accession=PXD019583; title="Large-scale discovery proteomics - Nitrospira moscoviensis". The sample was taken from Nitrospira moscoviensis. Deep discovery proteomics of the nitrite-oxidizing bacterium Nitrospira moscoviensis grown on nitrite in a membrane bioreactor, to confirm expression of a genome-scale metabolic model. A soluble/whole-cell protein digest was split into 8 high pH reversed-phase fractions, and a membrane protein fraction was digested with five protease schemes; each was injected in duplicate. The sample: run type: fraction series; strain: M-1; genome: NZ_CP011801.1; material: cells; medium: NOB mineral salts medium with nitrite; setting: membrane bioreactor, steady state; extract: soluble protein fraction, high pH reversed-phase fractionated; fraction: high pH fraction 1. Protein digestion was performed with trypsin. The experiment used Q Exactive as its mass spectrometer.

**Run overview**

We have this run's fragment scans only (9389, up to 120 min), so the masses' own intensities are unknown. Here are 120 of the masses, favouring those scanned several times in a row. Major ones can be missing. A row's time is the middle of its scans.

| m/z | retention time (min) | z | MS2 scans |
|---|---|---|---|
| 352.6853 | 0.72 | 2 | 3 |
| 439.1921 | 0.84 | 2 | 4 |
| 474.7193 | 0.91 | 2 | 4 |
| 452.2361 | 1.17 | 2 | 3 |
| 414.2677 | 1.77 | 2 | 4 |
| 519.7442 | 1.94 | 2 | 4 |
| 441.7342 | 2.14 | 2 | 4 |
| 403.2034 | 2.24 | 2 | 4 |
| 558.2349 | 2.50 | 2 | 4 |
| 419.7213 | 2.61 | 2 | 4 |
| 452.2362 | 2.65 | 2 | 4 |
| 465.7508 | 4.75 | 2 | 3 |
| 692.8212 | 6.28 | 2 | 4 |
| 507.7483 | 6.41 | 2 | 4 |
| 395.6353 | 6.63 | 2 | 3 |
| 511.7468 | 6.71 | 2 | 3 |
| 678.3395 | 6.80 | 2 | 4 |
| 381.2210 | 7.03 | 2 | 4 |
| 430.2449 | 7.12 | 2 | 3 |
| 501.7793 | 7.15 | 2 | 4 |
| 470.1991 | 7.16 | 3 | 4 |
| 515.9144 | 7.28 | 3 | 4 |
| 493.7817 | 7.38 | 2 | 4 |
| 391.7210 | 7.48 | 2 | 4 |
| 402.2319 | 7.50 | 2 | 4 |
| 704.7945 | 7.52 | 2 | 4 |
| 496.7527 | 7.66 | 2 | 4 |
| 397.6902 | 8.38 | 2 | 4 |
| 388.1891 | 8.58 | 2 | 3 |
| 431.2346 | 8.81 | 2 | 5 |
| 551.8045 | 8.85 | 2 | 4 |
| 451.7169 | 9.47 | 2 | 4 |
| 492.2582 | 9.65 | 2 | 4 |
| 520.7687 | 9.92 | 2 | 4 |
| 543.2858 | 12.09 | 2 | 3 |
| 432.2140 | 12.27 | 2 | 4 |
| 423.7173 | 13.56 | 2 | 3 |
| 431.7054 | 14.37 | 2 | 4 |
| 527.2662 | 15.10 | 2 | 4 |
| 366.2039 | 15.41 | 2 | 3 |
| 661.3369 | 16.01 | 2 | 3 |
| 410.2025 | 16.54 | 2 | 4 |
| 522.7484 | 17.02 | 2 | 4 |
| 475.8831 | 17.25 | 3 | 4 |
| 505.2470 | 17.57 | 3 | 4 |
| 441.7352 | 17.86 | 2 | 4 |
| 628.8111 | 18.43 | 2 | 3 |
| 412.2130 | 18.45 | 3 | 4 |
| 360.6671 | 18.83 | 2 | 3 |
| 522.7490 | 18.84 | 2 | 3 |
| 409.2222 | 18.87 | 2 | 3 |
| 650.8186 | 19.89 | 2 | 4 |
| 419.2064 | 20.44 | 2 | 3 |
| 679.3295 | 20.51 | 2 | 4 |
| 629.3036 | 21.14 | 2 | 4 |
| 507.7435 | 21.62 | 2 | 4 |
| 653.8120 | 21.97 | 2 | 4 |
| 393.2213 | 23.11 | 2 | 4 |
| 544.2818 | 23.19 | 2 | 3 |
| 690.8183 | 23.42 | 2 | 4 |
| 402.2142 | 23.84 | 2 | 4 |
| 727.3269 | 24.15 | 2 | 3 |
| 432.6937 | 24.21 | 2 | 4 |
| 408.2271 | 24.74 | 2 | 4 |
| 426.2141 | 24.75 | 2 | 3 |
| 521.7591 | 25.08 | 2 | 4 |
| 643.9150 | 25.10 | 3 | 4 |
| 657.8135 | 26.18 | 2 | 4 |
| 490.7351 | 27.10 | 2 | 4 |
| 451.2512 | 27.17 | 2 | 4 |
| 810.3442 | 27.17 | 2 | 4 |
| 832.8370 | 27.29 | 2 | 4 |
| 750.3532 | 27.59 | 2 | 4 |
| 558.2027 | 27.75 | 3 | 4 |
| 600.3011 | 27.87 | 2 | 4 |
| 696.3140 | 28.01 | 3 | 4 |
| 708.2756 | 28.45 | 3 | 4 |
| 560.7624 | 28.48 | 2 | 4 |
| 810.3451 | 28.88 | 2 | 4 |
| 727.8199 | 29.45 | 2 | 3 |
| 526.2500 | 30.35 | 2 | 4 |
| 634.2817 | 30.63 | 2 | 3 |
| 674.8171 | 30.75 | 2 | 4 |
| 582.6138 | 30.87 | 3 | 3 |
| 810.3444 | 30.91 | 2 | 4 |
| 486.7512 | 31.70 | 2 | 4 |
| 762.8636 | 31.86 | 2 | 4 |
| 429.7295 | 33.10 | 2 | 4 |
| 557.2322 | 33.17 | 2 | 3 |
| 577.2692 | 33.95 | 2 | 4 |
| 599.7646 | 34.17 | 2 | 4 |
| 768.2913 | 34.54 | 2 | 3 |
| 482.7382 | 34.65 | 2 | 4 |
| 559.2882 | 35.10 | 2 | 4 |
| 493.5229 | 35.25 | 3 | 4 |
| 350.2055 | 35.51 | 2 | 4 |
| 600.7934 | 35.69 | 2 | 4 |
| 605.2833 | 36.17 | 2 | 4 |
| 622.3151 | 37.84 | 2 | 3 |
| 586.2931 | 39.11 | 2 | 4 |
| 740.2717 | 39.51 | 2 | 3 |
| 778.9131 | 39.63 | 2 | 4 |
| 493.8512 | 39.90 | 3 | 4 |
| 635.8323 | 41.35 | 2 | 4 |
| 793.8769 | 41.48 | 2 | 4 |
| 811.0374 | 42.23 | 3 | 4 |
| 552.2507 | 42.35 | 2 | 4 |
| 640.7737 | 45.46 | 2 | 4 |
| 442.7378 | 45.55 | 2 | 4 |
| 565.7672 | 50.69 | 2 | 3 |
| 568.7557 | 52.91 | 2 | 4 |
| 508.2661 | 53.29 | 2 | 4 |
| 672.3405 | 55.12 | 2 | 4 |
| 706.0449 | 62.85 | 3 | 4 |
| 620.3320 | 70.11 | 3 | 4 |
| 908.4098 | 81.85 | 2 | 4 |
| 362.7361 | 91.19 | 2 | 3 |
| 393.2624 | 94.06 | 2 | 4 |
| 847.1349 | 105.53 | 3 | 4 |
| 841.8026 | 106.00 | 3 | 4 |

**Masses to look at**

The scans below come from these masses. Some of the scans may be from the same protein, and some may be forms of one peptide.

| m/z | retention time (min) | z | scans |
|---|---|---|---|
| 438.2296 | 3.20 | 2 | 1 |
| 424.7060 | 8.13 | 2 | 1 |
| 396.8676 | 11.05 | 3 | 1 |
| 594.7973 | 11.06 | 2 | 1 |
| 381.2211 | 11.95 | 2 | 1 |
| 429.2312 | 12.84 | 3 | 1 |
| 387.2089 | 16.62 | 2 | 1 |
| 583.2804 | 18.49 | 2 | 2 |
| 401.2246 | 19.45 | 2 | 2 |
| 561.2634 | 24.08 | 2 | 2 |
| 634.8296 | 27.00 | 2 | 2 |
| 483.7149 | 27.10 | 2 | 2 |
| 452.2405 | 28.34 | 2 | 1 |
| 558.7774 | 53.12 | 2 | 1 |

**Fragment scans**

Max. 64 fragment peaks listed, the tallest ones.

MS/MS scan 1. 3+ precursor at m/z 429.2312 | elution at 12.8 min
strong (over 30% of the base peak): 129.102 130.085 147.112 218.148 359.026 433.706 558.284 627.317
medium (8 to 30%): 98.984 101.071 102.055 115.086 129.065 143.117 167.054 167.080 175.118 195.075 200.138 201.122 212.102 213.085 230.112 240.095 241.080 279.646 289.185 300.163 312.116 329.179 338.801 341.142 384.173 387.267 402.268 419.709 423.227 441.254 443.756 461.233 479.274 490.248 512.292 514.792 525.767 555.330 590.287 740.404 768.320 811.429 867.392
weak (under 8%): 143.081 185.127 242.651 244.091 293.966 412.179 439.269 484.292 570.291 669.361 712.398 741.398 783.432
Explained peaks:
147.112  y1 +K
218.148  y2 +A
289.185  y3 +A
402.268  y4 +I
443.756  y8 2+
479.274  y9 2+ +A
514.792  y10 2+ +A
570.291  b11 2+
129.102  y1-H2O
130.085  y1-NH3
200.138  y2-H2O
201.122  y2-NH3
240.095  b2-H2O
241.080  b2-NH3
312.116  b3-NH3
768.320  b7-NH3
384.173  b7-H2O 2+
867.392  b8-NH3
433.706  b8-H2O 2+
490.248  b9-H2O 2+
525.767  b10-H2O 2+
101.071  a1
230.112  a2
423.227  parent-H2O 3+
115.086  int(AA-CO)
143.081  int(AA)
185.127  int(IA)
102.055  imm. E
Top candidate: QEAADRNVIAAK
Probability correct: 99%
Source protein: OmpA-like domain-containing protein (NITMOv2_2507, A0A0K2GD97)

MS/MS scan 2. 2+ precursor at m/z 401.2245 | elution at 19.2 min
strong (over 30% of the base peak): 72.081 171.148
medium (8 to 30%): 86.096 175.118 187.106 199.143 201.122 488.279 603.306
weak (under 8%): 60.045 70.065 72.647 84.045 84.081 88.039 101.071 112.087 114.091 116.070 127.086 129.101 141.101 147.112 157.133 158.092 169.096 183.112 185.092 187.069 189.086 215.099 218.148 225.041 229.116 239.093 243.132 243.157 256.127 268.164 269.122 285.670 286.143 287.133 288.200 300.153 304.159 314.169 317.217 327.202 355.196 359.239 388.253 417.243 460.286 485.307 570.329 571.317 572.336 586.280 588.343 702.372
Explained peaks:
175.118  y1 +R
304.159  y2 +E
417.243  y3 +L
488.279  y4 +A
603.306  y5 +D
702.372  y6 +V
199.143  b2 +VV
314.169  b3 +D
158.092  y1-NH3
287.133  y2-NH3
586.280  y5-NH3
171.148  a2
187.069  int(DA)
187.106  int(VD-CO)
215.099  int(VD)
243.132  int(LE)
300.153  int(DAL)
72.081  imm. V
84.045  imm. E-H2O
86.096  imm. L/I
88.039  imm. D
112.087  imm. R-NH3
Top candidate: VVDALER
Probability correct: 99%
Source protein: Precorrin-2 C(20)-methyltransferase (cobI, A0A0K2GAM2)

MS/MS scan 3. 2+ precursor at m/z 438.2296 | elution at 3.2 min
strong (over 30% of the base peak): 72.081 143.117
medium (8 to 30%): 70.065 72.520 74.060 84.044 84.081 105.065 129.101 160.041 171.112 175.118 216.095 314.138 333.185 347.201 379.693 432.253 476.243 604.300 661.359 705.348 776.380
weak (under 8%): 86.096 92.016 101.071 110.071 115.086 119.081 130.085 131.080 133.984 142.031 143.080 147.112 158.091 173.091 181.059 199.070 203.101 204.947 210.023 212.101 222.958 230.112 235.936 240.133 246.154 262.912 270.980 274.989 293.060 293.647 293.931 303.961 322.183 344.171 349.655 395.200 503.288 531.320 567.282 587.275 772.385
Explained peaks:
246.154  y2 +RA
347.201  y3 +T
476.243  y4 +E
604.300  y5 +Q
705.348  y6 +T
776.380  y7 +A
171.112  b2 +VA
230.112  y4-NH3 2+
587.275  y5-NH3
293.647  y5-H2O 2+
344.171  y6-H2O 2+
379.693  y7-H2O 2+
143.117  a2
173.091  int(AT)
72.081  imm. V
74.060  imm. T
84.044  imm. E-H2O
101.071  imm. Q
Top candidate: VATQETRA
Probability correct: 99%
Source protein: Precorrin-2 C(20)-methyltransferase (cobI, A0A0K2GAM2)
Likely interfering peptide: SQGTAVSAR/2 at m/z 438.73, with y1 175.118, b2 216.095, y3 333.185, y4 432.253, y5 503.288, y7 661.359

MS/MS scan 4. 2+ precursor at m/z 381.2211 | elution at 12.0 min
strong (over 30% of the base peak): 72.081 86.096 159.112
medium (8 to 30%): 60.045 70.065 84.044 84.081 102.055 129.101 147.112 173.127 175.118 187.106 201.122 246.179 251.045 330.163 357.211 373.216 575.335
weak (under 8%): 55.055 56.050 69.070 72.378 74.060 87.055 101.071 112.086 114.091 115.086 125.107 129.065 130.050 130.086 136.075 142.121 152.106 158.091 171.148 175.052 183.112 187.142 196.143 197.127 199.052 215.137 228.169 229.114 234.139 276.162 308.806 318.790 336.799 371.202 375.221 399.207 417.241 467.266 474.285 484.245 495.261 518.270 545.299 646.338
Explained peaks:
147.112  y1 +K
246.179  y2 +V
375.221  y3 +E
474.285  y4 +V
575.335  y5 +T
187.106  b2 +SV
129.101  y1-H2O
130.086  y1-NH3
228.169  y2-H2O
357.211  y3-H2O
60.045  a1
159.112  a2
173.127  int(VT-CO)
183.112  int(VT-H2O)
201.122  int(VT)
229.114  int(VE)
330.163  int(TVE)
72.081  imm. V
74.060  imm. T
84.044  imm. E-H2O
84.081  imm. K-NH3
102.055  imm. E
Top candidate: SVTVEVK
Probability correct: 99%
Source protein: Uncharacterized protein (NITMOv2_3123, A0A0K2GFZ0)

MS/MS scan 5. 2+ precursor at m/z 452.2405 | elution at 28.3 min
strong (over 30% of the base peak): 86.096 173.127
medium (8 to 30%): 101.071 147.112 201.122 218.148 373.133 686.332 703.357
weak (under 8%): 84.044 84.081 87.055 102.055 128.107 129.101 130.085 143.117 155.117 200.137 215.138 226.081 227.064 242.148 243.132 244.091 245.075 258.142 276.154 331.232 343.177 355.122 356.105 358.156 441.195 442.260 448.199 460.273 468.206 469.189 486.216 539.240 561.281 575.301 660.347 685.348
Explained peaks:
147.112  y1 +K
218.148  y2 +A
331.232  y3 +I
460.273  y4 +E
575.301  y5 +D
703.357  y6 +Q
201.122  b2 +SL
686.332  b6
129.101  y1-H2O
130.085  y1-NH3
200.137  y2-H2O
442.260  y4-H2O
685.348  y6-H2O
343.177  y6-H2O 2+
173.127  a2
215.138  int(EI-CO)
227.064  int(DE-H2O)
242.148  int(LQ)
243.132  int(EI)
244.091  int(QD)
245.075  int(DE)
355.122  int(QDE-H2O)
358.156  int(DEI)
373.133  int(QDE)
486.216  int(LQDE)
84.044  imm. E-H2O
84.081  imm. K-NH3
86.096  imm. L/I
101.071  imm. Q
102.055  imm. E
Top candidate: SLQDEIAK
Probability correct: 99%
Source protein: OmpA-like domain-containing protein (NITMOv2_2507, A0A0K2GD97)

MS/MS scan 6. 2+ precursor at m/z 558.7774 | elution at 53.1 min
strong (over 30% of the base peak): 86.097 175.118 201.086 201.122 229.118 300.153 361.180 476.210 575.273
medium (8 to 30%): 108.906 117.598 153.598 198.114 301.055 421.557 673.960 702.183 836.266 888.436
Explained peaks:
175.118  y1 +R
361.180  y3 +AD
476.210  y4 +N[Deamidated]
575.273  y5 +V
888.436  y8 +AEI
229.118  b2 +DL
300.153  b3 +A
201.122  a2
201.086  int(AE)
86.097  imm. L/I
Top candidate: DLAEIVN[Deamidated]ADR
Probability correct: 99%
Source protein: OmpA-like domain-containing protein (NITMOv2_2507, A0A0K2GD97)

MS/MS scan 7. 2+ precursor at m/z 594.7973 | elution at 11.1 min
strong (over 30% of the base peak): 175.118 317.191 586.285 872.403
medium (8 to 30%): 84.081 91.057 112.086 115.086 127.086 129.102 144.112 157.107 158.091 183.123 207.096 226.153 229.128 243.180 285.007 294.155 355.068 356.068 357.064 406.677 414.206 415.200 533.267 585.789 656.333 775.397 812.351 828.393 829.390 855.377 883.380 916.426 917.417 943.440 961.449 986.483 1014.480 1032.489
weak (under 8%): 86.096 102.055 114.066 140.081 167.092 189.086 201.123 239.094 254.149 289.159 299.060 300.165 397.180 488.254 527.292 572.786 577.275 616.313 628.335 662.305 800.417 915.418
Explained peaks:
175.118  y1 +R
317.191  y3 +AA
533.267  y5 +TD
662.305  y6 +E
775.397  y7 +L
961.449  y9 +GE
1032.489  y10 +A
414.206  b4
527.292  b5 +L
656.333  b6 +E
872.403  b8 +TD
943.440  b9 +A
1014.480  b10 +A
157.107  y1-H2O
158.091  y1-NH3
229.128  y2-NH3
300.165  y3-NH3
397.180  b4-NH3
855.377  b8-NH3
628.335  a6
986.483  a10
585.789  parent-H2O 2+
586.285  parent-NH3 2+
86.096  imm. L/I
102.055  imm. E
112.086  imm. R-NH3
Top candidate: RAGELETDAAR
Probability correct: 99%
Source protein: OmpA-like domain-containing protein (NITMOv2_2507, A0A0K2GD97)

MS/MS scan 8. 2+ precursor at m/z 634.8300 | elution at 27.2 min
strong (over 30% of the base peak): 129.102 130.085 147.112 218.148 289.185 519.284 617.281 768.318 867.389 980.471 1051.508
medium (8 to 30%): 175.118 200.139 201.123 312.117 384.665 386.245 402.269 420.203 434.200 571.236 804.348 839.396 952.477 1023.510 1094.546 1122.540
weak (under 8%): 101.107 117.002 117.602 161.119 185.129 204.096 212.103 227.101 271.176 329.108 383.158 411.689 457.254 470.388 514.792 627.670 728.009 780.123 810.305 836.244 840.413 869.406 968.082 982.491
Compared with scan 1, the neutral mass is about 17.03 Da lighter. The peaks in common include that scan's y1, y2, y3, y4 and y10 2+.
Explained peaks:
147.112  y1 +K
218.148  y2 +A
289.185  y3 +A
402.269  y4 +I
386.245  y7 2+ +RNV
514.792  y10 2+ +AAD
312.117  b3 +[Gln->pyro-Glu]-QEA
383.158  b4 +A
768.318  b7 +DRN
384.665  b7 2+
867.389  b8 +V
434.200  b8 2+
980.471  b9 +I
1051.508  b10 +A
1122.540  b11 +A
129.102  y1-H2O
130.085  y1-NH3
200.139  y2-H2O
201.123  y2-NH3
271.176  y3-H2O
839.396  a8
952.477  a9
1023.510  a10
1094.546  a11
185.129  int(IA)
101.107  imm. K
Top candidate: [Gln->pyro-Glu]-QEAADRNVIAAK
Probability correct: 99%
Source protein: OmpA-like domain-containing protein (NITMOv2_2507, A0A0K2GD97)

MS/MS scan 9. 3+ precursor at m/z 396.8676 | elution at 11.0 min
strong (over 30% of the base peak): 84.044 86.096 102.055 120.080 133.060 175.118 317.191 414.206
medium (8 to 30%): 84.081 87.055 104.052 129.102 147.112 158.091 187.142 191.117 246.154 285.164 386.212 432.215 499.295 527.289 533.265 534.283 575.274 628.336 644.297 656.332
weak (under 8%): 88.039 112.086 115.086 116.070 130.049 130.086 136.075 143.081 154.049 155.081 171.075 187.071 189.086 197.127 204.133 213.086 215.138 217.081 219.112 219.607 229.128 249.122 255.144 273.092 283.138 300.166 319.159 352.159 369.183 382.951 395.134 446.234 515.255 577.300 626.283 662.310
The same neutral mass as scan 7, in a different charge state and at about the same time. The peaks in common include scan 7's b4, b5, b6, y1, y3, y5 and y6.
Explained peaks:
175.118  y1 +R
246.154  y2 +A
317.191  y3 +A
432.215  y4 +D
533.265  y5 +T
662.310  y6 +E
285.164  b3 +RAG
414.206  b4 +E
527.289  b5 +L
656.332  b6 +E
158.091  y1-NH3
229.128  y2-NH3
300.166  y3-NH3
515.255  y5-H2O
644.297  y6-H2O
255.144  b5-H2O 2+
386.212  a4
499.295  a5
628.336  a6
115.086  int(AA-CO)
143.081  int(AA)
187.071  int(GE)
189.086  int(TD-CO)
217.081  int(TD)
84.044  imm. E-H2O
86.096  imm. L/I
88.039  imm. D
102.055  imm. E
112.086  imm. R-NH3
Top candidate: RAGELETDAAR
Probability correct: 99%
Source protein: OmpA-like domain-containing protein (NITMOv2_2507, A0A0K2GD97)

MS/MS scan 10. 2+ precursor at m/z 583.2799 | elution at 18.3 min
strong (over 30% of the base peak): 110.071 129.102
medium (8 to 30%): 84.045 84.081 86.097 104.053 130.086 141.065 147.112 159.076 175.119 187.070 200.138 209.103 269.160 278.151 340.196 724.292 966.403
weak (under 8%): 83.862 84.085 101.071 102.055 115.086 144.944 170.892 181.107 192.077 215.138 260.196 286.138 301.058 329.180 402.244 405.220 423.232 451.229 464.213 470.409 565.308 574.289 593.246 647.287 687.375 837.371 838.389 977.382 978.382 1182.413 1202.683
Explained peaks:
147.112  y1 +K
278.151  y2 +M
464.213  y4 +GE
724.292  y6 +ME
837.371  y7 +L
200.138  b2 +AK
329.180  b3 +E
129.102  y1-H2O
130.086  y1-NH3
84.045  imm. E-H2O
84.081  imm. K-NH3
86.097  imm. L/I
102.055  imm. E
104.053  imm. M
Top candidate: AKELMEGEMK
Probability correct: 99%
Source protein: Nucleoid-associated protein NITMOv2_0205 (ybaB, A0A0K2G6T8)

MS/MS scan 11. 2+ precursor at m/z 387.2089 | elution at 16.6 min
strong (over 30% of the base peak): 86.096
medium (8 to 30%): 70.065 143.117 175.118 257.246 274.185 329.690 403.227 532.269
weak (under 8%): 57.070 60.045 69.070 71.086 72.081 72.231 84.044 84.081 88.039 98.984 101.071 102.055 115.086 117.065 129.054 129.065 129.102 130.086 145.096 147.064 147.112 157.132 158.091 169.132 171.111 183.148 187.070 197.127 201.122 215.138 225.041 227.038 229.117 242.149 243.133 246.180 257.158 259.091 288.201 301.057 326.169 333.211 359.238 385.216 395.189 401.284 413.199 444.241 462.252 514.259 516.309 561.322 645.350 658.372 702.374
Explained peaks:
175.118  y1 +R
274.185  y2 +V
403.227  y3 +E
532.269  y4 +E
645.350  y5 +L
702.374  y6 +G
129.065  b2 +AG
242.149  b3 +L
158.091  y1-NH3
257.158  y2-NH3
385.216  y3-H2O
514.259  y4-H2O
101.071  a2
143.117  int(GL-CO)
171.111  int(GL)
201.122  int(EV-CO)
215.138  int(LE-CO)
229.117  int(EV)
243.133  int(LE)
259.091  int(EE)
72.081  imm. V
84.044  imm. E-H2O
86.096  imm. L/I
102.055  imm. E
Top candidate: AGLEEVR
Probability correct: 99%
Source protein: Response regulatory domain-containing protein (NITMOv2_3912, A0A0K2GH57)

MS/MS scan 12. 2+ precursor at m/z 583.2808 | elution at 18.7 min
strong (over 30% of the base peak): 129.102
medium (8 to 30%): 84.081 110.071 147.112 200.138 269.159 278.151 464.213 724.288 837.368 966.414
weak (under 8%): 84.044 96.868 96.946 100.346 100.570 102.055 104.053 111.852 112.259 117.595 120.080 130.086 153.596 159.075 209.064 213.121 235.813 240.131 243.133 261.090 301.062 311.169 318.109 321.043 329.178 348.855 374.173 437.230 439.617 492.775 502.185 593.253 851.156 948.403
Same precursor as scan 10 and at about the same time. Shared peaks include scan 10's b2, b3, y1, y2, y4, y6 and y7.
Explained peaks:
147.112  y1 +K
278.151  y2 +M
464.213  y4 +GE
593.253  y5 +E
724.288  y6 +M
837.368  y7 +L
966.414  y8 +E
200.138  b2 +AK
329.178  b3 +E
129.102  y1-H2O
130.086  y1-NH3
948.403  y8-H2O
311.169  b3-H2O
318.109  int(MEG)
374.173  int(ELM)
84.044  imm. E-H2O
84.081  imm. K-NH3
102.055  imm. E
104.053  imm. M
Top candidate: AKELMEGEMK
Probability correct: 99%
Source protein: Nucleoid-associated protein NITMOv2_0205 (ybaB, A0A0K2G6T8)

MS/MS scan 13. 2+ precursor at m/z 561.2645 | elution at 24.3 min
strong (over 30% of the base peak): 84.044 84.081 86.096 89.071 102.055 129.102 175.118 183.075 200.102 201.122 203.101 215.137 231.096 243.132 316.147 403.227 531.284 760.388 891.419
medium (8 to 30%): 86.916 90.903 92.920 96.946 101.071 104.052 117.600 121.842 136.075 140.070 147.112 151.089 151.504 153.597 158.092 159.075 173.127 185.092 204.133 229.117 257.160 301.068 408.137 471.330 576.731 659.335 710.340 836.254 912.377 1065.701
Explained peaks:
175.118  y1 +R
403.227  y3 +LD
531.284  y4 +Q
659.335  y5 +Q
760.388  y6 +T
891.419  y7 +M
231.096  b2 +TE
158.092  y1-NH3
203.101  a2
84.044  imm. E-H2O
86.096  imm. L/I
101.071  imm. Q
102.055  imm. E
104.052  imm. M
Top candidate: TEMTQQLDR
Probability correct: 99%
Source protein: RNA polymerase sigma factor (rpoD, A0A0K2G796)

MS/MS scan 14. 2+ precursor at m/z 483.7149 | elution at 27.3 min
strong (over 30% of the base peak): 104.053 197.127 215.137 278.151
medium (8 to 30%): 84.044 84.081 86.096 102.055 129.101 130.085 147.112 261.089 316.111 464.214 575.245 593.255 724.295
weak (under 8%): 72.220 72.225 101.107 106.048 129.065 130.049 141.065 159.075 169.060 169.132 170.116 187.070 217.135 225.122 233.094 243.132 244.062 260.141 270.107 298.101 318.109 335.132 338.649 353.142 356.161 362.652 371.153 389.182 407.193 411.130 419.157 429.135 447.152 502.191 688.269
Relative to scan 10, this peptide measures about 199.13 Da lighter. The peaks in common include that scan's y1, y2, y4 and y6.
Explained peaks:
147.112  y1 +K
278.151  y2 +M
407.193  y3 +E
464.214  y4 +G
593.255  y5 +E
724.295  y6 +M
362.652  y6 2+
243.132  b2 +EL
129.101  y1-H2O
130.085  y1-NH3
260.141  y2-H2O
389.182  y3-H2O
575.245  y5-H2O
225.122  b2-H2O
356.161  b3-H2O
102.055  a1
215.137  a2
159.075  int(EG-CO)
169.060  int(EG-H2O)
187.070  int(EG)
233.094  int(ME-CO)
261.089  int(ME)
298.101  int(EGE-H2O)
316.111  int(EGE)
318.109  int(MEG)
447.152  int(MEGE)
84.044  imm. E-H2O
84.081  imm. K-NH3
86.096  imm. L/I
101.107  imm. K
104.053  imm. M
Top candidate: ELMEGEMK
Probability correct: 99%
Source protein: Nucleoid-associated protein NITMOv2_0205 (ybaB, A0A0K2G6T8)

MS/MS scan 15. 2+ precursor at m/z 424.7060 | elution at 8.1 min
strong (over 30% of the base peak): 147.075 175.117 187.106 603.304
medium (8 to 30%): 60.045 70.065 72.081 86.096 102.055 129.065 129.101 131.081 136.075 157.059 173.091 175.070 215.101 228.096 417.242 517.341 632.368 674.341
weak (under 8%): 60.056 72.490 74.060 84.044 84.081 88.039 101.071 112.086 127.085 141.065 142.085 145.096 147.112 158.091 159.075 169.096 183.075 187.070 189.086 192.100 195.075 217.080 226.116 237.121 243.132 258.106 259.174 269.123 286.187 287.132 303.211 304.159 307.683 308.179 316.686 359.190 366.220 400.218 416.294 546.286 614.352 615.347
Explained peaks:
175.117  y1 +R
304.159  y2 +E
417.242  y3 +L
546.286  y4 +E
603.304  y5 +G
674.341  y6 +A
175.070  b2 +SS
158.091  y1-NH3
287.132  y2-NH3
400.218  y3-NH3
157.059  b2-H2O
228.096  b3-H2O
60.045  a1
147.075  a2
258.106  int(AGE)
84.044  imm. E-H2O
86.096  imm. L/I
102.055  imm. E
112.086  imm. R-NH3
Top candidate: SSAGELER
Probability correct: 99%
Source protein: OmpA-like domain-containing protein (NITMOv2_2507, A0A0K2GD97)

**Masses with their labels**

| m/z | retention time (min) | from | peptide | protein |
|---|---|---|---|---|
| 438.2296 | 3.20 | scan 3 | VATQETRA | cobI |
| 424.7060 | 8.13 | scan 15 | SSAGELER | OmpA-like domain-containing protein (A0A0K2GD97) |
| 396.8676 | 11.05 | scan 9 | RAGELETDAAR | OmpA-like domain-containing protein (A0A0K2GD97) |
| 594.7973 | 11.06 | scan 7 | RAGELETDAAR | OmpA-like domain-containing protein (A0A0K2GD97) |
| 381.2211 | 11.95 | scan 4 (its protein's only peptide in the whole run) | SVTVEVK | Uncharacterized protein (A0A0K2GFZ0) (rests on one peptide) |
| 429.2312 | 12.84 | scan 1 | QEAADRNVIAAK | OmpA-like domain-containing protein (A0A0K2GD97) |
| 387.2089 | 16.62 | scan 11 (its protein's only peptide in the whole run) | AGLEEVR | Response regulatory domain-containing protein (A0A0K2GH57) (rests on one peptide) |
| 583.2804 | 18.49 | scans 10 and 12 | AKELMEGEMK | ybaB |
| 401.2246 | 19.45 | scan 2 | VVDALER | cobI |
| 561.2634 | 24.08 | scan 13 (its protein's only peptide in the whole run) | TEMTQQLDR | rpoD (rests on one peptide) |
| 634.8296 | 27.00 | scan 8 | [Gln->pyro-Glu]-QEAADRNVIAAK | OmpA-like domain-containing protein (A0A0K2GD97) |
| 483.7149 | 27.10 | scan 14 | ELMEGEMK | ybaB |
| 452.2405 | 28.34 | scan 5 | SLQDEIAK | OmpA-like domain-containing protein (A0A0K2GD97) |
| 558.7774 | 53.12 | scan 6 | DLAEIVN[Deamidated]ADR | OmpA-like domain-containing protein (A0A0K2GD97) |

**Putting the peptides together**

- Scans 1, 5, 6, 7, 8, 9 and 15: 5 peptides of OmpA-like domain-containing protein (NITMOv2_2507, A0A0K2GD97). These scans cover residues 38-45, 221-231, 251-262, 363-370 and 504-513 of its 513 residues.
- Scans 2 and 3: 2 peptides of Precorrin-2 C(20)-methyltransferase (cobI, A0A0K2GAM2). These scans cover residues 188-194 and 253-260 of its 260 residues.
- Scans 10, 12 and 14: 2 peptides of Nucleoid-associated protein NITMOv2_0205 (ybaB, A0A0K2G6T8). These scans cover residues 86-95 of its 107 residues.